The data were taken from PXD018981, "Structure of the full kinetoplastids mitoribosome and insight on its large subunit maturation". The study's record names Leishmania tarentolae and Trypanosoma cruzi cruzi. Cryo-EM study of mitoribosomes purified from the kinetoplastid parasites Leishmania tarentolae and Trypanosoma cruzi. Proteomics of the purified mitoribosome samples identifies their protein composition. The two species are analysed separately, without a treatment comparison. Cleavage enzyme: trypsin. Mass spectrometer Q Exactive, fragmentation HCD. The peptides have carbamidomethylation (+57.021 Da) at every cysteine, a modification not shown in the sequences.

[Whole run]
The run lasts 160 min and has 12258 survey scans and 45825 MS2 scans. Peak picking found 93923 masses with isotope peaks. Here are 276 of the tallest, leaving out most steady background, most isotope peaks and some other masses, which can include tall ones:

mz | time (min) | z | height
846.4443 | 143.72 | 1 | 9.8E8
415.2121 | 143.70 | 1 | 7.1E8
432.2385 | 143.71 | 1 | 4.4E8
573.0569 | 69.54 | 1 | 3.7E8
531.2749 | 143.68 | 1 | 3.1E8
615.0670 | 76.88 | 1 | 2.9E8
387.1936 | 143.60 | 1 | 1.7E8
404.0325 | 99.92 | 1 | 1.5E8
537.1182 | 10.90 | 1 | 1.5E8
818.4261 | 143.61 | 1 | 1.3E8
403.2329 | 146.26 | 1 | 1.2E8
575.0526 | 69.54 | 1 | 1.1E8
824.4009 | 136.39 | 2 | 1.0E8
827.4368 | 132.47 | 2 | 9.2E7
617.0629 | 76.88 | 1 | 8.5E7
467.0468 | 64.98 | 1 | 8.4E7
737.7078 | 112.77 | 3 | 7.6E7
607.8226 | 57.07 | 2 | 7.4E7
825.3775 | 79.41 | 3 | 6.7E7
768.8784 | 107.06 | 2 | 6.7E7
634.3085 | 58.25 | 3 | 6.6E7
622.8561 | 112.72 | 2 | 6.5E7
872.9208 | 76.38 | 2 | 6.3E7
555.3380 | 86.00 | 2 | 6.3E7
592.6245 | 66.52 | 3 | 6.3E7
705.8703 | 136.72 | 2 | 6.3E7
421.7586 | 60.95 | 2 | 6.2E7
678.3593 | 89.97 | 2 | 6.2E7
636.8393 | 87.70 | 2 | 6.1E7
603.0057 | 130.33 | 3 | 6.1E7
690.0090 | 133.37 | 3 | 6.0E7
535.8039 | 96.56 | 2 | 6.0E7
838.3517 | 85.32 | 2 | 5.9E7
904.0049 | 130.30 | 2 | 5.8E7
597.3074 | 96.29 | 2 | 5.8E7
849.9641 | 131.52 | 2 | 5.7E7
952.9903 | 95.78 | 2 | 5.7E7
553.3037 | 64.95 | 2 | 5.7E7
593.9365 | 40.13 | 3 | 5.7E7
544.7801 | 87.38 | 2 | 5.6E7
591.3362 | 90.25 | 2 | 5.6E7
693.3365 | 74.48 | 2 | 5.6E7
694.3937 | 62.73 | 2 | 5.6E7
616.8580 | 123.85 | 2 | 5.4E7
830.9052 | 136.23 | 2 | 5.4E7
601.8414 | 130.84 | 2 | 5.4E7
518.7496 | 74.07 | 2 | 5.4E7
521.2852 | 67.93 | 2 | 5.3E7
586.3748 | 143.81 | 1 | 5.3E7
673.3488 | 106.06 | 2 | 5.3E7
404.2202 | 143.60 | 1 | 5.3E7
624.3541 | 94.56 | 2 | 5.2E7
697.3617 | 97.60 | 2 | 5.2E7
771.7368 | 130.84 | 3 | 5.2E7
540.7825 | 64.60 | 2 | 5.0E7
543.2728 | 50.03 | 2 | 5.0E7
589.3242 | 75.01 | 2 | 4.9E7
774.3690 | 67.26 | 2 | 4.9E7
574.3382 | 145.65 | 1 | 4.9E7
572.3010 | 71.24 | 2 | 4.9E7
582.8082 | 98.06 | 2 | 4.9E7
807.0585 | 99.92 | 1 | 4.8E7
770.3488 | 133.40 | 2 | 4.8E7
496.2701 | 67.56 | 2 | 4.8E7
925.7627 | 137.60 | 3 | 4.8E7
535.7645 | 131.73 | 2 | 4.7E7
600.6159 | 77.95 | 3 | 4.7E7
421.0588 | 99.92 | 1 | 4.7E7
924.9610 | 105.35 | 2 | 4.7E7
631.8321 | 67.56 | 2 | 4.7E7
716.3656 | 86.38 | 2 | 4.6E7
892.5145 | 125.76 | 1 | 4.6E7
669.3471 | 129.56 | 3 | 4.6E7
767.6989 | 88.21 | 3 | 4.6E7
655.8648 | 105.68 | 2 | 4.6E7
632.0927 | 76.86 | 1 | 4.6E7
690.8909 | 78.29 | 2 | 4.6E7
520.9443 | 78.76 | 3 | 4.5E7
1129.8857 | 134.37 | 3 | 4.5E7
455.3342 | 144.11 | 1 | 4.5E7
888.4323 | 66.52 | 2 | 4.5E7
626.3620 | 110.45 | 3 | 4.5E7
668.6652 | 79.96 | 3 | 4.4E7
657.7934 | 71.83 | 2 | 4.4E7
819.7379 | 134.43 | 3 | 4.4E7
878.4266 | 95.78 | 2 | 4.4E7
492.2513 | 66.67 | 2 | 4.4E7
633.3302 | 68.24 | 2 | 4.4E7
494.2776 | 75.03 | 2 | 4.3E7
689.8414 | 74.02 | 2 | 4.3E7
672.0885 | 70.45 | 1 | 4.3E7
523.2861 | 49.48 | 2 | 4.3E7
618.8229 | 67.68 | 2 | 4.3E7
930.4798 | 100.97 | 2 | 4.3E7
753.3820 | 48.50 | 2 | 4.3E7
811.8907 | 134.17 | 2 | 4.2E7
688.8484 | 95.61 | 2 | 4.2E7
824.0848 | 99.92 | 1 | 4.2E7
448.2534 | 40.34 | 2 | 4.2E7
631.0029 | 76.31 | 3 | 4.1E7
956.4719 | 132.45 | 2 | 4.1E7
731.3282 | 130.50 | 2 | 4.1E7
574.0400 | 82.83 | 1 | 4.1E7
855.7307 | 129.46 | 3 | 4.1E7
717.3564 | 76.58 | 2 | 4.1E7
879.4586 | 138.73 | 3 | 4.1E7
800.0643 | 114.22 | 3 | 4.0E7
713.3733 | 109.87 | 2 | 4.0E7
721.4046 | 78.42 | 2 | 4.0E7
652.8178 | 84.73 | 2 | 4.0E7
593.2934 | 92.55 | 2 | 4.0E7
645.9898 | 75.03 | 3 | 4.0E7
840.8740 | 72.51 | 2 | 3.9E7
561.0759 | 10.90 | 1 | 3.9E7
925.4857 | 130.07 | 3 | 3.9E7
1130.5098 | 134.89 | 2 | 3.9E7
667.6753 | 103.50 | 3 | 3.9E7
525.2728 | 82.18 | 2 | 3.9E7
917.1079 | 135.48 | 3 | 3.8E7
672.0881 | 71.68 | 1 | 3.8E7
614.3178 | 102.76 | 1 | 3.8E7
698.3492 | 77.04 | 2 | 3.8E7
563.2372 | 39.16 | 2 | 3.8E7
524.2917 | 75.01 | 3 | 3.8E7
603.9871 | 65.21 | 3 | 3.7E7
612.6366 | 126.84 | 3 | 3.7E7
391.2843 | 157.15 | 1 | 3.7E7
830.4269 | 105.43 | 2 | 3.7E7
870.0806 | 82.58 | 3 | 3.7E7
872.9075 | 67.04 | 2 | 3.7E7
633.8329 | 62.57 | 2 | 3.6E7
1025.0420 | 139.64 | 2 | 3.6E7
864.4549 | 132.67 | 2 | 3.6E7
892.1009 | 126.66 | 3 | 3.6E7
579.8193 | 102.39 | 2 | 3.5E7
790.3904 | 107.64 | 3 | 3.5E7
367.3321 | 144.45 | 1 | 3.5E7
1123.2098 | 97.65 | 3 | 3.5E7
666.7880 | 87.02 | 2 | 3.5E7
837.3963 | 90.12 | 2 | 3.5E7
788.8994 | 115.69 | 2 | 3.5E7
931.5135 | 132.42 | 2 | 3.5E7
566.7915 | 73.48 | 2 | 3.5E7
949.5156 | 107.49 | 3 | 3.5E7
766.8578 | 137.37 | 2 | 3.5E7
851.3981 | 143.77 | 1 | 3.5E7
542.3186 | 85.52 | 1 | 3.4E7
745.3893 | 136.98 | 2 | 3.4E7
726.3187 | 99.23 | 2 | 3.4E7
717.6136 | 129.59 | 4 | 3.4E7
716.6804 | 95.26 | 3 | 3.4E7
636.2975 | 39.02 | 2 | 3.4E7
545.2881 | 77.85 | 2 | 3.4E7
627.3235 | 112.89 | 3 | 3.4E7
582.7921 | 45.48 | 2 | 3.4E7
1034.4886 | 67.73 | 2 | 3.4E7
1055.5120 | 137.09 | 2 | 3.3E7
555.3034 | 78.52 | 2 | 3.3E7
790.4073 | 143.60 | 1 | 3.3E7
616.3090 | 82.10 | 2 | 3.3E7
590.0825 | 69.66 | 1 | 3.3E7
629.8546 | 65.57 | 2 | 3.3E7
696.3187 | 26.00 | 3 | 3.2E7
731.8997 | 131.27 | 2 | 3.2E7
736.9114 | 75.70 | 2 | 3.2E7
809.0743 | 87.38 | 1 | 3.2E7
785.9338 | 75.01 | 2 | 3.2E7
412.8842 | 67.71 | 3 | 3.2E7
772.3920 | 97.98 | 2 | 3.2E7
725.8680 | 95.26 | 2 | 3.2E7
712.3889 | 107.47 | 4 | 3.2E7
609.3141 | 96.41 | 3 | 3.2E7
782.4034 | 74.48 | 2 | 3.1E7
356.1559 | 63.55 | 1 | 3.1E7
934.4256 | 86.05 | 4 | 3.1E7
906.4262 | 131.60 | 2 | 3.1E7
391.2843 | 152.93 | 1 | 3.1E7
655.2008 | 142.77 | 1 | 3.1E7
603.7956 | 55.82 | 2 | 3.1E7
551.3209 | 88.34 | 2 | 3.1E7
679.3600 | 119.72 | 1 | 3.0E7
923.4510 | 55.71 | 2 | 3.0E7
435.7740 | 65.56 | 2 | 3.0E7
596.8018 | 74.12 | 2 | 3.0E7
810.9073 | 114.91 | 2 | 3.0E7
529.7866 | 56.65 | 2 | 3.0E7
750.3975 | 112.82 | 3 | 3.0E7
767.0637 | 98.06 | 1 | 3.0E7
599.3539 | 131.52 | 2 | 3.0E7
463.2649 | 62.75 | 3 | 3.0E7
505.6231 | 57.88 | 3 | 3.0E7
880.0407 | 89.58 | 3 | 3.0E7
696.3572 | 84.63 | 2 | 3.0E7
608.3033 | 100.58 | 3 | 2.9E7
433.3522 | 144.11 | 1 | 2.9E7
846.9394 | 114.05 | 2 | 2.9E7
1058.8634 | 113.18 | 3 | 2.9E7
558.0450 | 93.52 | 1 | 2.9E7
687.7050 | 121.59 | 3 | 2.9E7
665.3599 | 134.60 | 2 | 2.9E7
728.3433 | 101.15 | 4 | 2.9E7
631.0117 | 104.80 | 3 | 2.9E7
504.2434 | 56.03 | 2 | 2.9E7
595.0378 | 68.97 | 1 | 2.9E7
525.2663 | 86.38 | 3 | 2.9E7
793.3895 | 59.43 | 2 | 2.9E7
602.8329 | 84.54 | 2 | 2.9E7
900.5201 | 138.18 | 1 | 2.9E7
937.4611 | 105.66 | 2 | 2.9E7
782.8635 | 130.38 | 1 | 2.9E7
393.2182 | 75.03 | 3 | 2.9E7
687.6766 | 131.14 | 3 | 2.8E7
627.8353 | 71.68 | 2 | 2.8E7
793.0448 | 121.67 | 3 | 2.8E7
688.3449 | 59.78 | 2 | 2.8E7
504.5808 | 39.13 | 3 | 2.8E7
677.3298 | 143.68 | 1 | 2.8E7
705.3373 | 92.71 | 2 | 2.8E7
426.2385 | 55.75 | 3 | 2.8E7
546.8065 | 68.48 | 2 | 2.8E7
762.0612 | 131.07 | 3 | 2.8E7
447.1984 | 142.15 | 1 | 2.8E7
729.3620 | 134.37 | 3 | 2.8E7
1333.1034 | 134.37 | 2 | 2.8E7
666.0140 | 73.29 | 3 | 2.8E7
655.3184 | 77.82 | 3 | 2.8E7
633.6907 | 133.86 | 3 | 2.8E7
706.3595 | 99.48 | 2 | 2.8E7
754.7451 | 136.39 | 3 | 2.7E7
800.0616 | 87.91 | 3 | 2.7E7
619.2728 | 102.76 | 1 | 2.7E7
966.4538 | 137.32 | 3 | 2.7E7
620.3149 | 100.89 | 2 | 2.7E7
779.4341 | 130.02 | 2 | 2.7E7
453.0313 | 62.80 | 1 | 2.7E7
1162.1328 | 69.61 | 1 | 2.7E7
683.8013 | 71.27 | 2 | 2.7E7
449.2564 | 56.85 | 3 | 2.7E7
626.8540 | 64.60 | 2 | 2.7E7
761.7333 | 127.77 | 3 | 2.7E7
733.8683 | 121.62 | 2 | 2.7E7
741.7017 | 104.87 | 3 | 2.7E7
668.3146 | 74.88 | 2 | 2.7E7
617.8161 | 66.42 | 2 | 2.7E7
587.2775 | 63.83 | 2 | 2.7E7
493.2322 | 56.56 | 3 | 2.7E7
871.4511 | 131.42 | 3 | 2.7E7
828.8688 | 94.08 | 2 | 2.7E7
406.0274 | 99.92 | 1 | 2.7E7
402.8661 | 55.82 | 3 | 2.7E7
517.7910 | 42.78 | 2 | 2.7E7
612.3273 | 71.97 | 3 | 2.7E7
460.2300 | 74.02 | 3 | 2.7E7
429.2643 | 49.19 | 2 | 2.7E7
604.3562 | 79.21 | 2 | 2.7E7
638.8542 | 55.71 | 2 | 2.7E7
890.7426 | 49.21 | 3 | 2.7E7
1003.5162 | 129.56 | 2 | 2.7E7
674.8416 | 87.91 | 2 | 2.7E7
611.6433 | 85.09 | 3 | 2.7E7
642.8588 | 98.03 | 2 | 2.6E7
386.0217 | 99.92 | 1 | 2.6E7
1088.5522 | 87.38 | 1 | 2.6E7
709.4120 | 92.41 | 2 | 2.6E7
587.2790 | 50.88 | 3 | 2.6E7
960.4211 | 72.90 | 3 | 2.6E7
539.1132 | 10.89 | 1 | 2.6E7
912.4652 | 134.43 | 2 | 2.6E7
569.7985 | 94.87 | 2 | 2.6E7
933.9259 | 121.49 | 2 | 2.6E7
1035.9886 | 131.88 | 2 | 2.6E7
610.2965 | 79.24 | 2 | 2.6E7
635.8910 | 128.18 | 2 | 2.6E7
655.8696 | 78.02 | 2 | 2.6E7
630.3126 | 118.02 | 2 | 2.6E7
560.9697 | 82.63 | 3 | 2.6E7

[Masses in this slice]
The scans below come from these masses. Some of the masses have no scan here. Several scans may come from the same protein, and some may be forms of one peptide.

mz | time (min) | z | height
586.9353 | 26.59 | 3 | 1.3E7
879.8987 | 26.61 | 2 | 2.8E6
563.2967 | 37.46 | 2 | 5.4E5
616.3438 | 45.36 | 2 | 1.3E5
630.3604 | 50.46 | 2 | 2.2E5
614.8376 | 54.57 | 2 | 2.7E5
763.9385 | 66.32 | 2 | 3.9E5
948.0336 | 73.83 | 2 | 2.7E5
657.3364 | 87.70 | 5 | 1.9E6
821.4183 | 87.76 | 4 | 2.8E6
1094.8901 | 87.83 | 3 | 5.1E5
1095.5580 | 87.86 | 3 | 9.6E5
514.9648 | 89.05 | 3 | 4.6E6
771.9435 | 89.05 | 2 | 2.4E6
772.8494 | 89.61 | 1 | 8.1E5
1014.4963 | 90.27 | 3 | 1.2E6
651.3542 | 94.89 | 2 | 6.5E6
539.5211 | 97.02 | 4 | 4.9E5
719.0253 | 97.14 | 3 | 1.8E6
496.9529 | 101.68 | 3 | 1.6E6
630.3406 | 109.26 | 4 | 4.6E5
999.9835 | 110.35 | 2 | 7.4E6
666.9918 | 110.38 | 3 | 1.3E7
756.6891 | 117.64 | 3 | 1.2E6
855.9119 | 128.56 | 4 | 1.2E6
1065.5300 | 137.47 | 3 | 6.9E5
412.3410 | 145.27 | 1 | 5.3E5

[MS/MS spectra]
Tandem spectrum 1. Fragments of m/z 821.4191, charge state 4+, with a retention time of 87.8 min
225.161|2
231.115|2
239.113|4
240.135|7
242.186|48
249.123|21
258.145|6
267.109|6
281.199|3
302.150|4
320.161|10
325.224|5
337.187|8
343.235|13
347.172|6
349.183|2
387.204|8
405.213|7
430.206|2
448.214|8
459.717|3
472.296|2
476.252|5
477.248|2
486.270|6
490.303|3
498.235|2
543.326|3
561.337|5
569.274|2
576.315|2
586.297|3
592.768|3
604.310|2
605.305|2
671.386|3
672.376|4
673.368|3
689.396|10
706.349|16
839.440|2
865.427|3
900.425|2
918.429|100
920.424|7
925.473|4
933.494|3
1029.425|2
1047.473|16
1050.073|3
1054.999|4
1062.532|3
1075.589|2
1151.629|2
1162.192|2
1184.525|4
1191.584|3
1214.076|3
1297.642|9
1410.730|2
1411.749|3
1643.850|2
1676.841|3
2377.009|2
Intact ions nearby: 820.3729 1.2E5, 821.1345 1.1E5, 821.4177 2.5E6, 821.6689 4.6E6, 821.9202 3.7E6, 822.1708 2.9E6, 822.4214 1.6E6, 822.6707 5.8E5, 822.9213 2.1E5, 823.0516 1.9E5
Fragment ions:
349.18  y3 +SSR
477.25  y4 +Q
605.31  y5 +Q
706.35  y6 +T
918.43  y8 +PD
459.72  y8^2
1047.47  y9 +E
1184.53  y10 +H
592.77  y10^2
1055.00  y19^2
1297.64  y24^2
865.43  y24^3
242.19  b2 +IK
343.24  b3 +T
490.30  b4 +F
561.34  b5 +A
689.40  b6 +Q
1075.59  b10
1050.07  b20^2
900.43  y8-H2O
225.16  b2-NH3
325.22  b3-H2O
472.30  b4-H2O
543.33  b5-H2O
671.39  b6-H2O
672.38  b6-NH3
231.12  int. TF-H2O
239.11  int. TH
240.14  int. PAA
249.12  int. TF
267.11  int. HE
302.15  int. TFA-H2O
320.16  int. TFA
347.17  int. FAQ
387.20  int. PAAF
486.27  int. PAAFV
Likeliest peptide: IKTFAQPAAFVPPRVSESATHEPDTQQSSR
Reliability: probable

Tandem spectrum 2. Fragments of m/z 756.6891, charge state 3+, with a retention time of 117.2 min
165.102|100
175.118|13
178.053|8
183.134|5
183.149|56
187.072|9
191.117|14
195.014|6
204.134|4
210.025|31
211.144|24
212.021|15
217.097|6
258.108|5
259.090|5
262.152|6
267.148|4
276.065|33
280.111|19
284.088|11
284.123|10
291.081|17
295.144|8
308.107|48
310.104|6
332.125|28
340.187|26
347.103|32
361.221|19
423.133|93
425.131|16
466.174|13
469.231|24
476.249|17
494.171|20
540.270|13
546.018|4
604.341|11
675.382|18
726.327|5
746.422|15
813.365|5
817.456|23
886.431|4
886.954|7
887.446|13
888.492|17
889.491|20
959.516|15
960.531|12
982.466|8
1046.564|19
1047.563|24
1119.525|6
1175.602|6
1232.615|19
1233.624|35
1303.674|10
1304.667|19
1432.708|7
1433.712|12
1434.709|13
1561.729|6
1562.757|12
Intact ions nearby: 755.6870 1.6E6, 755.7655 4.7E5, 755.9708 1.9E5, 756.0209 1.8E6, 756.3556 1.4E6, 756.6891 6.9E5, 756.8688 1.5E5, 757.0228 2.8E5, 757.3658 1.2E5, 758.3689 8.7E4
Fragment ions: no ion series assigned
Likeliest peptide: unidentified

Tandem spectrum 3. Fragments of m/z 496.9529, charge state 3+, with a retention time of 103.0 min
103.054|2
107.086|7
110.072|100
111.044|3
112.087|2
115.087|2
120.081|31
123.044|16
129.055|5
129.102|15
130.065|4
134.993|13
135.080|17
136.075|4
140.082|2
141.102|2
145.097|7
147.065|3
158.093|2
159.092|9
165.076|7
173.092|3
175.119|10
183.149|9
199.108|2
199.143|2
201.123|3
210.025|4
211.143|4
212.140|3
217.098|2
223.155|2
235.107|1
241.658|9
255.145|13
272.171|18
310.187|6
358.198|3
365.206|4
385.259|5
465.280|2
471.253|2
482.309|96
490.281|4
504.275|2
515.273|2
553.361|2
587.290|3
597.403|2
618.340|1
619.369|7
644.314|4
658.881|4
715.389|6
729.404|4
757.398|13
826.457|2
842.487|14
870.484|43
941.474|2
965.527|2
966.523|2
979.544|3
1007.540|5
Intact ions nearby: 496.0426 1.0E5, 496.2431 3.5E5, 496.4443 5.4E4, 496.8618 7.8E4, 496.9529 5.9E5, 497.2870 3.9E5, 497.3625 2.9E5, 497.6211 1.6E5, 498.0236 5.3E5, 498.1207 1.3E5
Fragment ions:
175.12  y1 +R
272.17  y2 +P
385.26  y3 +L
482.31  y4 +P
241.66  y4^2
619.37  y5 +H
310.19  y5^2
658.88  y10^2
173.09  b2 +TA
515.27  b4 +WR
644.31  b5 +E
757.40  b6 +L
870.48  b7 +L
1007.54  b8 +H
504.28  b8^2
158.09  y1-NH3
255.15  y2-NH3
465.28  y4-NH3
145.10  a2
729.40  a6
842.49  a7
979.54  a8
183.15  int. PL-CO
211.14  int. PL
110.07  H immonium
112.09  R-NH3 immonium
159.09  W immonium
Likeliest peptide: TAWRELLHPLPR
Reliability: confident

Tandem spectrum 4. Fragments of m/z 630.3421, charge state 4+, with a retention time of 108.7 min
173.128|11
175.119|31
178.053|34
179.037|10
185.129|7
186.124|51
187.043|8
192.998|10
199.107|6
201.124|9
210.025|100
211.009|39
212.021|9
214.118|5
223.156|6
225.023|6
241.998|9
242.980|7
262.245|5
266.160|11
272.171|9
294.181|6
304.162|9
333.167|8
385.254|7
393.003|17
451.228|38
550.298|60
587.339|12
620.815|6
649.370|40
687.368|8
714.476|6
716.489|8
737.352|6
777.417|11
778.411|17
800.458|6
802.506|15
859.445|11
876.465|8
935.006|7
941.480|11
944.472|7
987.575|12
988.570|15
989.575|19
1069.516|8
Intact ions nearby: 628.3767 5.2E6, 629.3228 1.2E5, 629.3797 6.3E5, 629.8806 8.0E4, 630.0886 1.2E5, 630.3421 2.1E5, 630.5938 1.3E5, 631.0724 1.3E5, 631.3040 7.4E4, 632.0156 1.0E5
Fragment ions: no ion series assigned
Likeliest peptide: not identified

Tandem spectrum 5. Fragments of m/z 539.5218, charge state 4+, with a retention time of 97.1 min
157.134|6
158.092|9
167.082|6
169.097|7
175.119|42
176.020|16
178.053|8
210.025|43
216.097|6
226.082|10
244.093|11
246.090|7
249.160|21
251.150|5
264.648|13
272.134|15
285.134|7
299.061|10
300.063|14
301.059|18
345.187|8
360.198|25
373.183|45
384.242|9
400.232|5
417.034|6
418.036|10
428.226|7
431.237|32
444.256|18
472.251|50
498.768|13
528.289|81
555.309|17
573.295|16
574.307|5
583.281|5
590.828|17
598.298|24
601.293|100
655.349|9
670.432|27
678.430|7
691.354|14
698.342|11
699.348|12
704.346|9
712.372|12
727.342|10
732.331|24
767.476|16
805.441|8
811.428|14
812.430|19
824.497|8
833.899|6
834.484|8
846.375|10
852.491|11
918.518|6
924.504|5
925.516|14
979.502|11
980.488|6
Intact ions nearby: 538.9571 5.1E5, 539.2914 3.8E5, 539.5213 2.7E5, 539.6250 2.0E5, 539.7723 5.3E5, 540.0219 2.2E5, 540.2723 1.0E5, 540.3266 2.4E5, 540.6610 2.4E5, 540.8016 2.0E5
Fragment ions:
175.12  y1 +R
598.30  y4 +PYY
727.34  y5 +E
498.77  y7^2 +LR
555.31  y8^2 +I
590.83  y9^2 +A
655.35  y10^2 +E
712.37  y11^2 +N
272.13  b2 +RD
373.18  b3 +T
472.25  b4 +V
601.29  b5 +E
732.33  b6 +M
846.38  b7 +N
158.09  y1-NH3
979.50  y7-NH3
833.90  y13-NH3^2
583.28  b5-H2O
345.19  a3
444.26  a4
573.30  a5
216.10  int. NE-CO
226.08  int. NE-H2O
244.09  int. NE
246.09  int. MN
Likeliest peptide: RDTVEMNEAILREPYYR
Reliability: confident
Probably mixed in: LYFHHLLYPAGGAR (3+, m/z 538.96): y4 360.20, y5 431.24, y6 528.29, y7 691.35, b5 698.34, b6 811.43, b7 924.50

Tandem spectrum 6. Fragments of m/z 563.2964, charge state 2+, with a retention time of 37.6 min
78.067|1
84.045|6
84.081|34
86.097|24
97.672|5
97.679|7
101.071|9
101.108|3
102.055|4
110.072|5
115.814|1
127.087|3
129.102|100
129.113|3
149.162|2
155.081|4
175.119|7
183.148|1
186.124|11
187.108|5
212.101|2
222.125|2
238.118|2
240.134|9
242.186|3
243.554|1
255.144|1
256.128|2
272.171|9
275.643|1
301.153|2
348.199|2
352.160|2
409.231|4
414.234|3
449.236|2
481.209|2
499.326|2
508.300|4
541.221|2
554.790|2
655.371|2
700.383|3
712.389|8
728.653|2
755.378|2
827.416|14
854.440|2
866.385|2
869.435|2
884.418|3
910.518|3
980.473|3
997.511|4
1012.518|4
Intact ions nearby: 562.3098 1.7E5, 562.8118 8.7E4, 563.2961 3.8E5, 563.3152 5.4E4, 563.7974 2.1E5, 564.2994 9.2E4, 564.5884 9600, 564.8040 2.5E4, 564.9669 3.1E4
Fragment ions: no ion series assigned
Likeliest peptide: none found

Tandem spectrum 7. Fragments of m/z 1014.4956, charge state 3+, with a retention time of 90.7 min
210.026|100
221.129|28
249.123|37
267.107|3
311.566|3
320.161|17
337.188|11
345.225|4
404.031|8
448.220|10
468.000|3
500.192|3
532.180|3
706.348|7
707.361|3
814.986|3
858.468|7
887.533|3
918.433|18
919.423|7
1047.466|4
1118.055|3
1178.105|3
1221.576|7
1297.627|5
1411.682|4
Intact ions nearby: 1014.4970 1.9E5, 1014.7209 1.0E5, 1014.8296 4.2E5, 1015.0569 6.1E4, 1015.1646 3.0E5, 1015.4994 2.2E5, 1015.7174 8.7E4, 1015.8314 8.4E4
Compared with scan 1, the neutral mass is about 241.18 Da lighter. Shared peaks include that scan's y6, y8, y9 and y24^2. Moved by the same mass: that scan's b4 to 249.12 (b2 here), b5 to 320.16 (b3 here), b6 to 448.22 (b4 here).
Fragment ions:
706.35  y6
918.43  y8 +PD
1047.47  y9 +E
1297.63  y24^2
249.12  b2 +TF
320.16  b3 +A
448.22  b4 +Q
221.13  a2
267.11  int. HE
Likeliest peptide: TFAQPAAFVPPRVSESATHEPDTQQSSR
Reliability: possible

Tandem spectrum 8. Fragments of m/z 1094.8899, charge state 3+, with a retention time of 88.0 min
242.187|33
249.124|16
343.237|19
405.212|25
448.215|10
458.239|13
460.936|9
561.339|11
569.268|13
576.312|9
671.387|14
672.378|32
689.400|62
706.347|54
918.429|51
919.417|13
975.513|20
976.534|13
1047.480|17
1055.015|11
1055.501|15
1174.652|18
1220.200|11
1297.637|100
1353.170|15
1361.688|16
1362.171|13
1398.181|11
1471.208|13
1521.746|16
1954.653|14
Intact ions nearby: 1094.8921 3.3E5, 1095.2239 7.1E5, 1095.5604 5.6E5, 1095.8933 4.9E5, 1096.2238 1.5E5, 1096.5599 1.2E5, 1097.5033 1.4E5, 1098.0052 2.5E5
Same neutral mass as scan 1, in a different charge state and at about the same time. Recurring here: that scan's b3, b5, b6, y6, y8, y9, y19^2 and y24^2.
Fragment ions:
706.35  y6
918.43  y8 +PD
1047.48  y9 +E
1055.02  y19^2
1297.64  y24^2
1361.69  y25^2 +Q
242.19  b2 +IK
343.24  b3 +T
561.34  b5 +FA
689.40  b6 +Q
1174.65  b11
1353.17  y25-NH3^2
671.39  b6-H2O
672.38  b6-NH3
249.12  int. TF
Likeliest peptide: IKTFAQPAAFVPPRVSESATHEPDTQQSSR
Reliability: probable

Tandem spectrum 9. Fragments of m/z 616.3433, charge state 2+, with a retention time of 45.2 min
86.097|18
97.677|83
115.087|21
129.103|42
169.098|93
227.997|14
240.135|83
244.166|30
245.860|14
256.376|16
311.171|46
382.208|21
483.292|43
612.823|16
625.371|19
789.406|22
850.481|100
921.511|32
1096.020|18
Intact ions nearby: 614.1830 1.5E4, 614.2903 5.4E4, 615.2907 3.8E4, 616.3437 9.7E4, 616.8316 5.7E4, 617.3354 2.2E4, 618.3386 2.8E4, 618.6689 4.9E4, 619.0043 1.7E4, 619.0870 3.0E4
Fragment ions:
244.17  y2 +PK
483.29  y5 +PAA
625.37  y7 +AA
850.48  y9 +PQ
921.51  y10 +A
240.14  b3 +AAP
311.17  b4 +A
382.21  b5 +A
129.10  y1-H2O
115.09  a2
169.10  int. AP
Likeliest peptide: AAPAAPQAAPAAPK
Reliability: probable

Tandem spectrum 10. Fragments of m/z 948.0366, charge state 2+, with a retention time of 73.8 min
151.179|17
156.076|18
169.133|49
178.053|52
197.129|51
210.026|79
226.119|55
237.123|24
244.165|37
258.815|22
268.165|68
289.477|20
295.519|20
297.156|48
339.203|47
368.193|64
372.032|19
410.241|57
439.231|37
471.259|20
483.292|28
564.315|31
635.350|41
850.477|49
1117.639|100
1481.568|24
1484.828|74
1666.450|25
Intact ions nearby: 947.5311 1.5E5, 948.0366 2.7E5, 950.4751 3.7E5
Fragment ions:
244.17  y2 +PK
483.29  y5 +PAA
850.48  y9
1117.64  y12 +PVA
1484.83  y16
339.20  b4
410.24  b5 +A
635.35  b7 +PQ
268.17  int. APV
297.16  int. APQ
368.19  int. APQA
564.32  int. PVAPQA
Likeliest peptide: AAPVAPQAAPVAPQAAPAAPK isolated at M+1
Reliability: probable

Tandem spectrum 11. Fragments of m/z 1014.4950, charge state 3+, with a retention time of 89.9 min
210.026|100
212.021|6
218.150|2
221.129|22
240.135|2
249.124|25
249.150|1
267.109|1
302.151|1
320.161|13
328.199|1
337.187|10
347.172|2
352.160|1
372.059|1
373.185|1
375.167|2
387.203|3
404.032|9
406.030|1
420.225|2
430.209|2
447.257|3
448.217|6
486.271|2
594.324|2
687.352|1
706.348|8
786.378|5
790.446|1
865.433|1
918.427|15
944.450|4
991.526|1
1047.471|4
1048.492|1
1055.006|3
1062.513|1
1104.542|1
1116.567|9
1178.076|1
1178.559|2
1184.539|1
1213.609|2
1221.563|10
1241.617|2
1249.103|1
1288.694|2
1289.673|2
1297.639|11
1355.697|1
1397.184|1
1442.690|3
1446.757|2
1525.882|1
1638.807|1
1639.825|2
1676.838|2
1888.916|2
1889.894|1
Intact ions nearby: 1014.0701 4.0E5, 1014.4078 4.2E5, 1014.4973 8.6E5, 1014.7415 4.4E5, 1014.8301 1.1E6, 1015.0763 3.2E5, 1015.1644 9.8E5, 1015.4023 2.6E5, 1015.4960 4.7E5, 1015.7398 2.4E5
Relative to scan 1, the neutral mass is about 241.18 Da lighter. The peaks in common include scan 1's y6, y8, y9, y10, y19^2 and y24^2. Shifted by that mass: scan 1's b4 to 249.12 (b2 here), b5 to 320.16 (b3 here), b6 to 448.22 (b4 here).
Fragment ions:
706.35  y6
918.43  y8 +PD
1047.47  y9 +E
1184.54  y10 +H
1055.01  y19^2
1104.54  y20^2 +V
1178.08  y21^2 +F
1213.61  y22^2 +A
1249.10  y23^2 +A
1297.64  y24^2 +P
1397.18  y26^2 +AQ
249.12  b2 +TF
320.16  b3 +A
448.22  b4 +Q
687.35  b7 +PAA
1062.51  b20^2
302.15  b3-H2O
430.21  b4-H2O
221.13  a2
420.23  a4
240.14  int. PAA
347.17  int. FAQ
387.20  int. PAAF
486.27  int. PAAFV
Likeliest peptide: TFAQPAAFVPPRVSESATHEPDTQQSSR
Reliability: probable

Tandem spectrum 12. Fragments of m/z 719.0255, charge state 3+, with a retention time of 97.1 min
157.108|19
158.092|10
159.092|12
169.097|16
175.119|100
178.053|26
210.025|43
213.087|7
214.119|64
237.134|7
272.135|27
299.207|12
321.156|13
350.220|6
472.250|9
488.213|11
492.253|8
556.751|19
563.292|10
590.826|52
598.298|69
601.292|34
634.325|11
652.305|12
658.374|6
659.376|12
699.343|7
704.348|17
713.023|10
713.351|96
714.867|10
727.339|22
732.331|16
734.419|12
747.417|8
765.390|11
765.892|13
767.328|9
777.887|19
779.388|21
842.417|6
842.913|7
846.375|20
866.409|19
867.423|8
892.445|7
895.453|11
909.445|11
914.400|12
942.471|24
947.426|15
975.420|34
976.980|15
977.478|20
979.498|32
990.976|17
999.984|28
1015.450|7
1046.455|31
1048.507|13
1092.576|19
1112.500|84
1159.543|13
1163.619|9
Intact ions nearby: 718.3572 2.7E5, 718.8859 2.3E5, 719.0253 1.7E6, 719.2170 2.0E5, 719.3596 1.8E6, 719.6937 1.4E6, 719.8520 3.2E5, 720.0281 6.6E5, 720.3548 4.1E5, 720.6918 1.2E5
The same neutral mass as scan 5, in a different charge state and at about the same time. Recurring here: scan 5's b4, b5, b6, b7, y1, y4, y5 and y9^2.
Fragment ions:
175.12  y1 +R
598.30  y4 +PYY
727.34  y5 +E
590.83  y9^2
777.89  y12^2 +MNE
842.42  y13^2 +E
942.47  y15^2 +TV
999.98  y16^2 +D
272.14  b2 +RD
472.25  b4 +TV
601.29  b5 +E
732.33  b6 +M
846.38  b7 +N
975.42  b8 +E
488.21  b8^2
1046.46  b9 +A
1159.54  b10 +I
714.87  b12^2 +LR
779.39  b13^2 +E
909.45  b15^2 +PY
990.98  b16^2 +Y
157.11  y1-H2O
158.09  y1-NH3
321.16  y2-NH3
866.41  y6-NH3
979.50  y7-NH3
1092.58  y8-NH3
1163.62  y9-NH3
947.43  a8
713.02  p-H2O^3
713.35  p-NH3^3
842.91  y13^2 13C
Likeliest peptide: RDTVEMNEAILREPYYR
Reliability: confident

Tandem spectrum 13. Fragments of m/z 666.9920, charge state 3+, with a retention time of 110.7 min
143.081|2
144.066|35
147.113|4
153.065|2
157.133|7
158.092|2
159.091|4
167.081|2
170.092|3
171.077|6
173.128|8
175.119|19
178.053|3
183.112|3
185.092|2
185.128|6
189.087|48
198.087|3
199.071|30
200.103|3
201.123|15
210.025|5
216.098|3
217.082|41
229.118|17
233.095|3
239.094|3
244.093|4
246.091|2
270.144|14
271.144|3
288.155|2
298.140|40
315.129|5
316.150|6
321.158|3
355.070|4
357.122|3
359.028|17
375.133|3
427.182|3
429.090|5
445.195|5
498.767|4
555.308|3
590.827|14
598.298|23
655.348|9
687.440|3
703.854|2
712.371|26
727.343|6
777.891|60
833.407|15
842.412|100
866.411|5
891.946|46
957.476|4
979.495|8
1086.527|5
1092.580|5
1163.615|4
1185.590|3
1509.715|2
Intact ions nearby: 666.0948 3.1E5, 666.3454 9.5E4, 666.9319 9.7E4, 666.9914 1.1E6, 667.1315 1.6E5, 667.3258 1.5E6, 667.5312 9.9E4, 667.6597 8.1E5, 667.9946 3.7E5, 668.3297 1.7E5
Compared with scan 12, this peptide measures about 156.10 Da lighter. Shared peaks include scan 12's y1, y4, y5, y9^2, y12^2 and y13^2. Moved by the same mass: scan 12's b4 to 316.15 (b3 here), b5 to 445.20 (b4 here).
Fragment ions:
175.12  y1 +R
598.30  y4 +PYY
727.34  y5 +E
498.77  y7^2 +LR
555.31  y8^2 +I
590.83  y9^2 +A
655.35  y10^2 +E
712.37  y11^2 +N
777.89  y12^2 +M
842.41  y13^2 +E
891.95  y14^2 +V
217.08  b2 +DT
316.15  b3 +V
445.20  b4 +E
158.09  y1-NH3
321.16  y2-NH3
866.41  y6-NH3
979.50  y7-NH3
1092.58  y8-NH3
1163.62  y9-NH3
703.85  y11-NH3^2
833.41  y13-H2O^2
199.07  b2-H2O
298.14  b3-H2O
427.18  b4-H2O
189.09  a2
288.16  a3
157.13  int. AI-CO
173.13  int. TV-CO
183.11  int. TV-H2O
185.13  int. AI
201.12  int. TV
216.10  int. NE-CO
229.12  int. VE
244.09  int. NE
246.09  int. MN
315.13  int. NEA
357.12  int. EMN-H2O
375.13  int. EMN
Likeliest peptide: DTVEMNEAILREPYYR
Reliability: confident

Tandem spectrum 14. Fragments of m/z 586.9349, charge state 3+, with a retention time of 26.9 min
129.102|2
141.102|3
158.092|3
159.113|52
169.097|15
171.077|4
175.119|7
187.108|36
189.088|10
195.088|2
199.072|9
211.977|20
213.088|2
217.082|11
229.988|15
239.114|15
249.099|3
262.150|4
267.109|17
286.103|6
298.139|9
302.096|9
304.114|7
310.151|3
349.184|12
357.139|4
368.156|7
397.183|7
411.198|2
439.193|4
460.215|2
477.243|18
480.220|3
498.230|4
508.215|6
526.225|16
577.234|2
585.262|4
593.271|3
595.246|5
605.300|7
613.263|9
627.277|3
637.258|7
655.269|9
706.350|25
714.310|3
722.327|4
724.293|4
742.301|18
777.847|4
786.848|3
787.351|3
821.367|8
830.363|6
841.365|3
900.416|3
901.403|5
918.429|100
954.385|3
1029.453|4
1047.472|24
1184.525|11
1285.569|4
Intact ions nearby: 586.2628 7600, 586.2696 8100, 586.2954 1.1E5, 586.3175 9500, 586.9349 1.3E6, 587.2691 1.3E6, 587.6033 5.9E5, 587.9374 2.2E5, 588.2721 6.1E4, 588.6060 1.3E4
Compared with scan 11, this peptide measures about 1282.68 Da lighter. The peaks in common include that scan's y6, y8, y9 and y10.
Fragment ions:
175.12  y1 +R
262.15  y2 +S
349.18  y3 +S
477.24  y4 +Q
605.30  y5 +Q
706.35  y6 +T
821.37  y7 +D
918.43  y8 +P
1047.47  y9 +E
1184.53  y10 +H
1285.57  y11 +T
722.33  y13^2 +SA
786.85  y14^2 +E
830.36  y15^2 +S
187.11  b2 +VS
841.37  b8
158.09  y1-NH3
460.22  y4-NH3
900.42  y8-H2O
901.40  y8-NH3
1029.45  y9-H2O
777.85  y14-H2O^2
169.10  b2-H2O
298.14  b3-H2O
159.11  a2
189.09  int. SE-CO
199.07  int. SE-H2O
213.09  int. PD
217.08  int. SE
239.11  int. TH
249.10  int. HE-H2O
267.11  int. HE
286.10  int. SES-H2O
304.11  int. SES
310.15  int. ATH
368.16  int. THE
397.18  int. SATH
439.19  int. ATHE
787.35  y14^2 13C
Likeliest peptide: VSESATHEPDTQQSSR
Reliability: confident

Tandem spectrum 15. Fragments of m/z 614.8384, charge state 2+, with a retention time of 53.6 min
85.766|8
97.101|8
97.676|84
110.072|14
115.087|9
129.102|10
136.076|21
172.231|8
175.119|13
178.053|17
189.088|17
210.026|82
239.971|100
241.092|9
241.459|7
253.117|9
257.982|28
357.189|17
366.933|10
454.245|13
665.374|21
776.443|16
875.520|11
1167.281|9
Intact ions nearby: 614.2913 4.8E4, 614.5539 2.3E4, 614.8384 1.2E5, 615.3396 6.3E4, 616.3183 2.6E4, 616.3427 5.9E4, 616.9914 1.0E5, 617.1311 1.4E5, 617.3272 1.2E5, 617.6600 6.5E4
Fragment ions: no ion series assigned
Likeliest peptide: unassigned

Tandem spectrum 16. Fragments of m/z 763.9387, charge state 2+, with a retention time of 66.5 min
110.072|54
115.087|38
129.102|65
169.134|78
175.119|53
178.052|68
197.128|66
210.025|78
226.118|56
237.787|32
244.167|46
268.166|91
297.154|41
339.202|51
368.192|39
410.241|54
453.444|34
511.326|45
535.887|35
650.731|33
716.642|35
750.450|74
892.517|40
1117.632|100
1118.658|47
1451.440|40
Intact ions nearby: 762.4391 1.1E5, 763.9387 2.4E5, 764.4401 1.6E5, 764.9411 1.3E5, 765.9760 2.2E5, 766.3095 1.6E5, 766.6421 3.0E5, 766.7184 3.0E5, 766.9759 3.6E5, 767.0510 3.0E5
Fragment ions:
244.17  y2 +PK
511.33  y5 +PVA
750.45  y8 +PAA
892.52  y10 +AA
1117.63  y12 +PQ
339.20  b4
410.24  b5 +A
129.10  y1-H2O
115.09  a2
268.17  int. APV
297.15  int. APQ
368.19  int. APQA
Likeliest peptide: AAPVAPQAAPAAPVAPK
Reliability: probable

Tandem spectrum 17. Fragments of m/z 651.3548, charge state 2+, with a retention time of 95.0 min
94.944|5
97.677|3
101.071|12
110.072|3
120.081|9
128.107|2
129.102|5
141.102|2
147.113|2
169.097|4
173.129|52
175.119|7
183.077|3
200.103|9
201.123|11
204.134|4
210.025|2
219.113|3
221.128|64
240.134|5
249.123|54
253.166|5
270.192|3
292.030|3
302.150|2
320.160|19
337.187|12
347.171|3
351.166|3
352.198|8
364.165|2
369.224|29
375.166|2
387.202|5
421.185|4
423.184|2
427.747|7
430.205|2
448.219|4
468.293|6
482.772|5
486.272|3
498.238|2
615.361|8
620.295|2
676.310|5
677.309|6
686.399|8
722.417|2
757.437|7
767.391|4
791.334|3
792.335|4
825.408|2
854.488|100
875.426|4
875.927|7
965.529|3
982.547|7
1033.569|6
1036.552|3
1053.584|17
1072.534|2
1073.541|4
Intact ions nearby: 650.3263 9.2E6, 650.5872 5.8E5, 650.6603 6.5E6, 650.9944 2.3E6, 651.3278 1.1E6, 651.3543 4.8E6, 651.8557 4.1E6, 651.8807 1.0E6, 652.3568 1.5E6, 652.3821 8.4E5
Compared with scan 11, this peptide measures about 1739.77 Da lighter. Shared peaks include scan 11's b2, b3 and b4. Moved by the same mass, divided by the ion's charge: that scan's y24^2 to 427.75 (y8^2 here).
Fragment ions:
175.12  y1 +R
369.22  y3 +PP
468.29  y4 +V
615.36  y5 +F
686.40  y6 +A
757.44  y7 +A
854.49  y8 +P
427.75  y8^2
982.55  y9 +Q
1053.58  y10 +A
249.12  b2 +TF
320.16  b3 +A
448.22  b4 +Q
352.20  y3-NH3
965.53  y9-NH3
1036.55  y10-NH3
302.15  b3-H2O
430.21  b4-H2O
221.13  a2
141.10  int. PA-CO
169.10  int. PA
200.10  int. AQ
219.11  int. FA
240.13  int. PAA
347.17  int. FAQ
387.20  int. PAAF
486.27  int. PAAFV
101.07  Q immonium
120.08  F immonium
Likeliest peptide: TFAQPAAFVPPR
Reliability: confident

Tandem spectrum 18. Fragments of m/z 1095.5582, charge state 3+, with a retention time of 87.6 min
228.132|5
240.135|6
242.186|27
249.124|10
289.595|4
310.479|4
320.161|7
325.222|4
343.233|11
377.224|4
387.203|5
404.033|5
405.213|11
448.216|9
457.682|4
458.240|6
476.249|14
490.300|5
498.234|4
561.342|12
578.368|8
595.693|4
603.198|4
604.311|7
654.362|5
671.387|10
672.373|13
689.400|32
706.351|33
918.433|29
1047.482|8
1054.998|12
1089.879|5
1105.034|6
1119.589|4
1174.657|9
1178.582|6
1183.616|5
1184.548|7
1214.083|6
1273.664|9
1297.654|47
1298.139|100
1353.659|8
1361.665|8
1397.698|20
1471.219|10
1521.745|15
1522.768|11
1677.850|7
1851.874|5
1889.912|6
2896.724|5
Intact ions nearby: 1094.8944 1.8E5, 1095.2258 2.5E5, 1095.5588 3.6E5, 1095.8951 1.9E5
Fragment ions:
706.35  y6
918.43  y8 +PD
1047.48  y9 +E
1184.55  y10 +H
1055.00  y19^2
1297.65  y24^2
1361.67  y25^2 +Q
242.19  b2 +IK
343.23  b3 +T
490.30  b4 +F
561.34  b5 +A
689.40  b6 +Q
1174.66  b11
325.22  b3-H2O
671.39  b6-H2O
672.37  b6-NH3
240.14  int. PAA
249.12  int. TF
320.16  int. TFA
387.20  int. PAAF
Likeliest peptide: IKTFAQPAAFVPPRVSESATHEPDTQQSSR isolated at M+2
Reliability: probable

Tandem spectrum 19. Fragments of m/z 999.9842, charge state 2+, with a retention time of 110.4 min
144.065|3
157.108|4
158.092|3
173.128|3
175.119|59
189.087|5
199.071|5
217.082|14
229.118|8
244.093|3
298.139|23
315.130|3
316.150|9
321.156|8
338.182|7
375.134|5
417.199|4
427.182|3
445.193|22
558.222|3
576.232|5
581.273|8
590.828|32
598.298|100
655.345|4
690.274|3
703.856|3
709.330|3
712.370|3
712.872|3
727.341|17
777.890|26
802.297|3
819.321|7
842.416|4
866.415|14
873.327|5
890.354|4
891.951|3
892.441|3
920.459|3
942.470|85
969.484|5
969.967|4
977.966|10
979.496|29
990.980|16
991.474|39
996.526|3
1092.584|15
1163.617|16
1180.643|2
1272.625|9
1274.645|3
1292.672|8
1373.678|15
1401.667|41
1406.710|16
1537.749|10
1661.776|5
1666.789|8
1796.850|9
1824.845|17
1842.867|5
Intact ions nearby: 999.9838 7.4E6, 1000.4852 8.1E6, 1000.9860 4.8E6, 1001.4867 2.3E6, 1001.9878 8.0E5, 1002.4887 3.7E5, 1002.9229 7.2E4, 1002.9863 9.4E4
The same neutral mass as scan 13, in a different charge state and at about the same time. The peaks in common include that scan's y4, y5, y9^2, y10^2, y11^2, y12^2, y13^2 and y14^2.
Fragment ions:
175.12  y1 +R
338.18  y2 +Y
598.30  y4 +PY
727.34  y5 +E
996.53  y7 +LR
1180.64  y9 +AI
590.83  y9^2
655.35  y10^2 +E
712.37  y11^2 +N
777.89  y12^2 +M
842.42  y13^2 +E
891.95  y14^2 +V
942.47  y15^2 +T
217.08  b2 +DT
316.15  b3 +V
445.19  b4 +E
576.23  b5 +M
690.27  b6 +N
819.32  b7 +E
890.35  b8 +A
1272.63  b11 +ILR
1401.67  b12 +E
1661.78  b14 +PY
1824.85  b15 +Y
157.11  y1-H2O
158.09  y1-NH3
321.16  y2-NH3
581.27  y4-NH3
709.33  y5-H2O
866.42  y6-NH3
979.50  y7-NH3
1092.58  y8-NH3
1163.62  y9-NH3
1292.67  y10-NH3
1406.71  y11-NH3
703.86  y11-NH3^2
1537.75  y12-NH3
1666.79  y13-NH3
199.07  b2-H2O
298.14  b3-H2O
427.18  b4-H2O
558.22  b5-H2O
802.30  b7-NH3
873.33  b8-NH3
189.09  a2
417.20  a4
1373.68  a12
1796.85  a15
990.98  p-H2O^2
991.47  p-NH3^2
229.12  int. VE
244.09  int. NE
315.13  int. NEA
375.13  int. EMN
712.87  y11^2 13C
Likeliest peptide: DTVEMNEAILREPYYR
Reliability: confident

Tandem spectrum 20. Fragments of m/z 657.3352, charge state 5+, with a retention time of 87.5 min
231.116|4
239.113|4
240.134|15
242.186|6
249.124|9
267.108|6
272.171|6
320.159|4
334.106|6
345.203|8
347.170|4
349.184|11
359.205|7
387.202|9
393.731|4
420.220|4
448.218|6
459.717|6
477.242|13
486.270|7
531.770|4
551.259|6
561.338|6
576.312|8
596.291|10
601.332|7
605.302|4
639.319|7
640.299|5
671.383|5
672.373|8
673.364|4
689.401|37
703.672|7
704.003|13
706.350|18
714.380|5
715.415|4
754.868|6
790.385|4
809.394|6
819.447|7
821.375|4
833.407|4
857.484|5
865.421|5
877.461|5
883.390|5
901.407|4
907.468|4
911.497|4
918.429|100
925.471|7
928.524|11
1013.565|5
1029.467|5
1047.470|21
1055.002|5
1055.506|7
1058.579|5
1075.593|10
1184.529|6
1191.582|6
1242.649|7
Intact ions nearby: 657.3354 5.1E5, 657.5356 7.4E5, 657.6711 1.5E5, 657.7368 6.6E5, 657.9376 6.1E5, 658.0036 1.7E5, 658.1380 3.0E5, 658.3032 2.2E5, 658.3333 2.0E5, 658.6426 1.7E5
The same neutral mass as scan 1, at another charge and at about the same time. Shared peaks include scan 1's y5, y6, y8, y8^2, y9, y10, y19^2 and y24^3.
Fragment ions:
349.18  y3 +SSR
477.24  y4 +Q
605.30  y5 +Q
706.35  y6 +T
821.38  y7 +D
918.43  y8 +P
459.72  y8^2
1047.47  y9 +E
1184.53  y10 +H
1055.00  y19^2
703.67  y19^3
809.39  y22^3 +AFV
865.42  y24^3 +PA
242.19  b2 +IK
561.34  b5 +TFA
689.40  b6 +Q
345.20  b6^2
393.73  b7^2 +P
857.48  b8 +A
928.52  b9 +A
1075.59  b10 +F
901.41  y8-NH3
1029.47  y9-H2O
272.17  b5-H2O^2
671.38  b6-H2O
672.37  b6-NH3
911.50  b9-NH3
239.11  int. TH
240.13  int. PAA
249.12  int. TF
267.11  int. HE
320.16  int. TFA
347.17  int. FAQ
387.20  int. PAAF
448.22  int. TFAQ
486.27  int. PAAFV
704.00  y19^3 13C
1055.51  y19^2 13C
Likeliest peptide: IKTFAQPAAFVPPRVSESATHEPDTQQSSR
Reliability: confident

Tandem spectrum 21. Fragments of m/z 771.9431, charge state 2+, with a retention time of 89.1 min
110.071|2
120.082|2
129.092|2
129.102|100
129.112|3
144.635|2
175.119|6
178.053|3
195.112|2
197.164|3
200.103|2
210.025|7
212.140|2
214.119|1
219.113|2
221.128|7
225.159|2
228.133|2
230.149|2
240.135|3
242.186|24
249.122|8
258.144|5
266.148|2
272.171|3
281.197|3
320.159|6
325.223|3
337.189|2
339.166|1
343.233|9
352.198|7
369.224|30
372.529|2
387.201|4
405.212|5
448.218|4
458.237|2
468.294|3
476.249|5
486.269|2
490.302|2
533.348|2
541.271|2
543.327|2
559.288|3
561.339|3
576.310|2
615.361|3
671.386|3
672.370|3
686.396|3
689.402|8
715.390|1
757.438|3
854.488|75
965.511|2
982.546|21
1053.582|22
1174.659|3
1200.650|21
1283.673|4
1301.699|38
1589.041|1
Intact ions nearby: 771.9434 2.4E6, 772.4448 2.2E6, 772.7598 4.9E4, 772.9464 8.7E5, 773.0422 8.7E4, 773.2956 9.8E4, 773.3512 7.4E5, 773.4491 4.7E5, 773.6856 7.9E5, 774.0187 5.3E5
Compared with scan 17, the neutral mass is about 241.18 Da heavier. Shared peaks include that scan's y3, y4, y5, y6, y7, y8, y9 and y10. Shifted by that mass: that scan's b2 to 490.30 (b4 here), b3 to 561.34 (b5 here), b4 to 689.40 (b6 here).
Fragment ions:
175.12  y1 +R
272.17  y2 +P
369.22  y3 +P
468.29  y4 +V
615.36  y5 +F
686.40  y6 +A
757.44  y7 +A
854.49  y8 +P
982.55  y9 +Q
1053.58  y10 +A
1200.65  y11 +F
1301.70  y12 +T
242.19  b2 +IK
343.23  b3 +T
490.30  b4 +F
561.34  b5 +A
689.40  b6 +Q
1174.66  b11
352.20  y3-NH3
965.51  y9-NH3
225.16  b2-NH3
325.22  b3-H2O
543.33  b5-H2O
671.39  b6-H2O
672.37  b6-NH3
195.11  int. PP
200.10  int. AQ
212.14  int. KT-H2O
219.11  int. FA
221.13  int. TF-CO
230.15  int. KT
240.14  int. PAA
249.12  int. TF
320.16  int. TFA
387.20  int. PAAF
448.22  int. TFAQ
486.27  int. PAAFV
120.08  F immonium
129.11  R immonium
Likeliest peptide: IKTFAQPAAFVPPR
Reliability: confident

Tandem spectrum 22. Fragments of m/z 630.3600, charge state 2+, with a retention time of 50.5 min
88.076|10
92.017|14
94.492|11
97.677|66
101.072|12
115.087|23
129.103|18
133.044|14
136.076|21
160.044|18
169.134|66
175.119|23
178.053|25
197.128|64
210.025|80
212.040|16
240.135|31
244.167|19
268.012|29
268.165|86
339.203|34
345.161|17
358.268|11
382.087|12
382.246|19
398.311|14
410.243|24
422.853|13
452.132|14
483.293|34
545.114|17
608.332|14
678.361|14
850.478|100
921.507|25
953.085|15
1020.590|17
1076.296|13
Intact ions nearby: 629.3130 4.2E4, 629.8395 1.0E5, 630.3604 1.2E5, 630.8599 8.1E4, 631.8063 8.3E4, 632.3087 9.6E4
Fragment ions:
244.17  y2 +PK
483.29  y5 +PAA
850.48  y9
921.51  y10 +A
1020.59  y11 +V
240.14  b3 +AAP
339.20  b4 +V
410.24  b5 +A
129.10  y1-H2O
608.33  y7-NH3
115.09  a2
382.25  a5
268.17  int. APV
101.07  Q immonium
Likeliest peptide: AAPVAPQAAPAAPK
Reliability: probable

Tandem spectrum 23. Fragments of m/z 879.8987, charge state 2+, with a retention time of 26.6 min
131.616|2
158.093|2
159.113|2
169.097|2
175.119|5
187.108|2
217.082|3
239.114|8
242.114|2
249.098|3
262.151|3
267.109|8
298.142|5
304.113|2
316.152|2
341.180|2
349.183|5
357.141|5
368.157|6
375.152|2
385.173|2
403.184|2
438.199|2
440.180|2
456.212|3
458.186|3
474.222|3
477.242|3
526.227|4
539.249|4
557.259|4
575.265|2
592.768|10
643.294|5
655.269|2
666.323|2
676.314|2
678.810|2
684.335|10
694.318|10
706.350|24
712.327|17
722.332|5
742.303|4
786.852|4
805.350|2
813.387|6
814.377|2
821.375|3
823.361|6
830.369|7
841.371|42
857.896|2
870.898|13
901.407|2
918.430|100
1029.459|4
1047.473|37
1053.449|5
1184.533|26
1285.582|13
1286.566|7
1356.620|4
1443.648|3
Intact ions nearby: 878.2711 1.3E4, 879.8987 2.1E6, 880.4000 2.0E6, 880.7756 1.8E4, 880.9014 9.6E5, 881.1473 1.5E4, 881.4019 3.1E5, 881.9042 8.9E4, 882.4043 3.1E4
The same neutral mass as scan 14, at another charge and at about the same time. The peaks in common include scan 14's y7, y8, y9, y10, y11, y13^2, y14^2 and y15^2.
Fragment ions:
175.12  y1 +R
262.15  y2 +S
349.18  y3 +S
477.24  y4 +Q
706.35  y6 +TQ
821.38  y7 +D
918.43  y8 +P
1047.47  y9 +E
1184.53  y10 +H
592.77  y10^2
1285.58  y11 +T
643.29  y11^2
1356.62  y12 +A
678.81  y12^2
1443.65  y13 +S
722.33  y13^2
786.85  y14^2 +E
830.37  y15^2 +S
187.11  b2 +VS
316.15  b3 +E
403.18  b4 +S
474.22  b5 +A
575.27  b6 +T
712.33  b7 +H
841.37  b8 +E
1053.45  b10 +PD
158.09  y1-NH3
901.41  y8-NH3
1029.46  y9-H2O
169.10  b2-H2O
298.14  b3-H2O
385.17  b4-H2O
456.21  b5-H2O
557.26  b6-H2O
694.32  b7-H2O
823.36  b8-H2O
159.11  a2
684.34  a7
870.90  p-H2O^2
217.08  int. SE
239.11  int. TH
249.10  int. HE-H2O
267.11  int. HE
304.11  int. SES
368.16  int. THE
375.15  int. SESA
Likeliest peptide: VSESATHEPDTQQSSR
Reliability: confident

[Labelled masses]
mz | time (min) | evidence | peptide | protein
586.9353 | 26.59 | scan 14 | VSESATHEPDTQQSSR | Uncharacterized protein (A0A640K953)
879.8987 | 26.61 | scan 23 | VSESATHEPDTQQSSR | Uncharacterized protein (A0A640K953)
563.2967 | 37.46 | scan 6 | unknown | -
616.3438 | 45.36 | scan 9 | AAPAAPQAAPAAPK | 3-hydroxyacyl-CoA dehydrogenase C-terminal domain-containing protein (A0A640KU42)
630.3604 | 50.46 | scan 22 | AAPVAPQAAPAAPK | 3-hydroxyacyl-CoA dehydrogenase C-terminal domain-containing protein (A0A640KU42)
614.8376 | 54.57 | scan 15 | unknown | -
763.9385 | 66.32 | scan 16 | AAPVAPQAAPAAPVAPK | 3-hydroxyacyl-CoA dehydrogenase C-terminal domain-containing protein (A0A640KU42)
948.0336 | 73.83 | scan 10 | AAPVAPQAAPVAPQAAPAAPK isolated at M+1 | 3-hydroxyacyl-CoA dehydrogenase C-terminal domain-containing protein (A0A640KU42)
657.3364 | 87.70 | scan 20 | IKTFAQPAAFVPPRVSESATHEPDTQQSSR | Uncharacterized protein (A0A640K953)
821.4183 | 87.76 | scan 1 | IKTFAQPAAFVPPRVSESATHEPDTQQSSR | Uncharacterized protein (A0A640K953)
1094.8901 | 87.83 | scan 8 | IKTFAQPAAFVPPRVSESATHEPDTQQSSR | Uncharacterized protein (A0A640K953)
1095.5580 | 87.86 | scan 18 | IKTFAQPAAFVPPRVSESATHEPDTQQSSR isolated at M+2 | Uncharacterized protein (A0A640K953)
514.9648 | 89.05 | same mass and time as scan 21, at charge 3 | IKTFAQPAAFVPPR | Uncharacterized protein (A0A640K953)
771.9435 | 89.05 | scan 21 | IKTFAQPAAFVPPR | Uncharacterized protein (A0A640K953)
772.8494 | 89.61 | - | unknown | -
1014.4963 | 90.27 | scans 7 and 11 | TFAQPAAFVPPRVSESATHEPDTQQSSR | Uncharacterized protein (A0A640K953)
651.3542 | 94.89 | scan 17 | TFAQPAAFVPPR | Uncharacterized protein (A0A640K953)
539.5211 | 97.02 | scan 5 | RDTVEMNEAILREPYYR | Uncharacterized protein (A0A640K953)
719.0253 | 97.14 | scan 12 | RDTVEMNEAILREPYYR | Uncharacterized protein (A0A640K953)
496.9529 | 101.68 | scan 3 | TAWRELLHPLPR | Uncharacterized protein (A0A640K953)
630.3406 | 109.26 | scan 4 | unknown | -
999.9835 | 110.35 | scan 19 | DTVEMNEAILREPYYR | Uncharacterized protein (A0A640K953)
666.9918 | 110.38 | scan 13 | DTVEMNEAILREPYYR | Uncharacterized protein (A0A640K953)
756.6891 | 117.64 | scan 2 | unknown | -
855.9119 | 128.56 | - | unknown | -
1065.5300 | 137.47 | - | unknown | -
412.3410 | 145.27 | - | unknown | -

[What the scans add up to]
- Scans 1, 3, 5, 8, 11, 12, 13, 14, 17, 18, 19, 20, 21 and 23: 8 peptides of Uncharacterized protein (LtaPh_0508800, A0A640K953). These scans cover residues 13-24 and 34-80 of its 155 residues. Scan 7 may belong here too.
- Scans 9, 10, 16 and 22: 4 peptides of 3-hydroxyacyl-CoA dehydrogenase C-terminal domain-containing protein (LtaPh_3504161, A0A640KU42). These scans cover residues 226-239, 278-312 and 575-591 of its 1901 residues.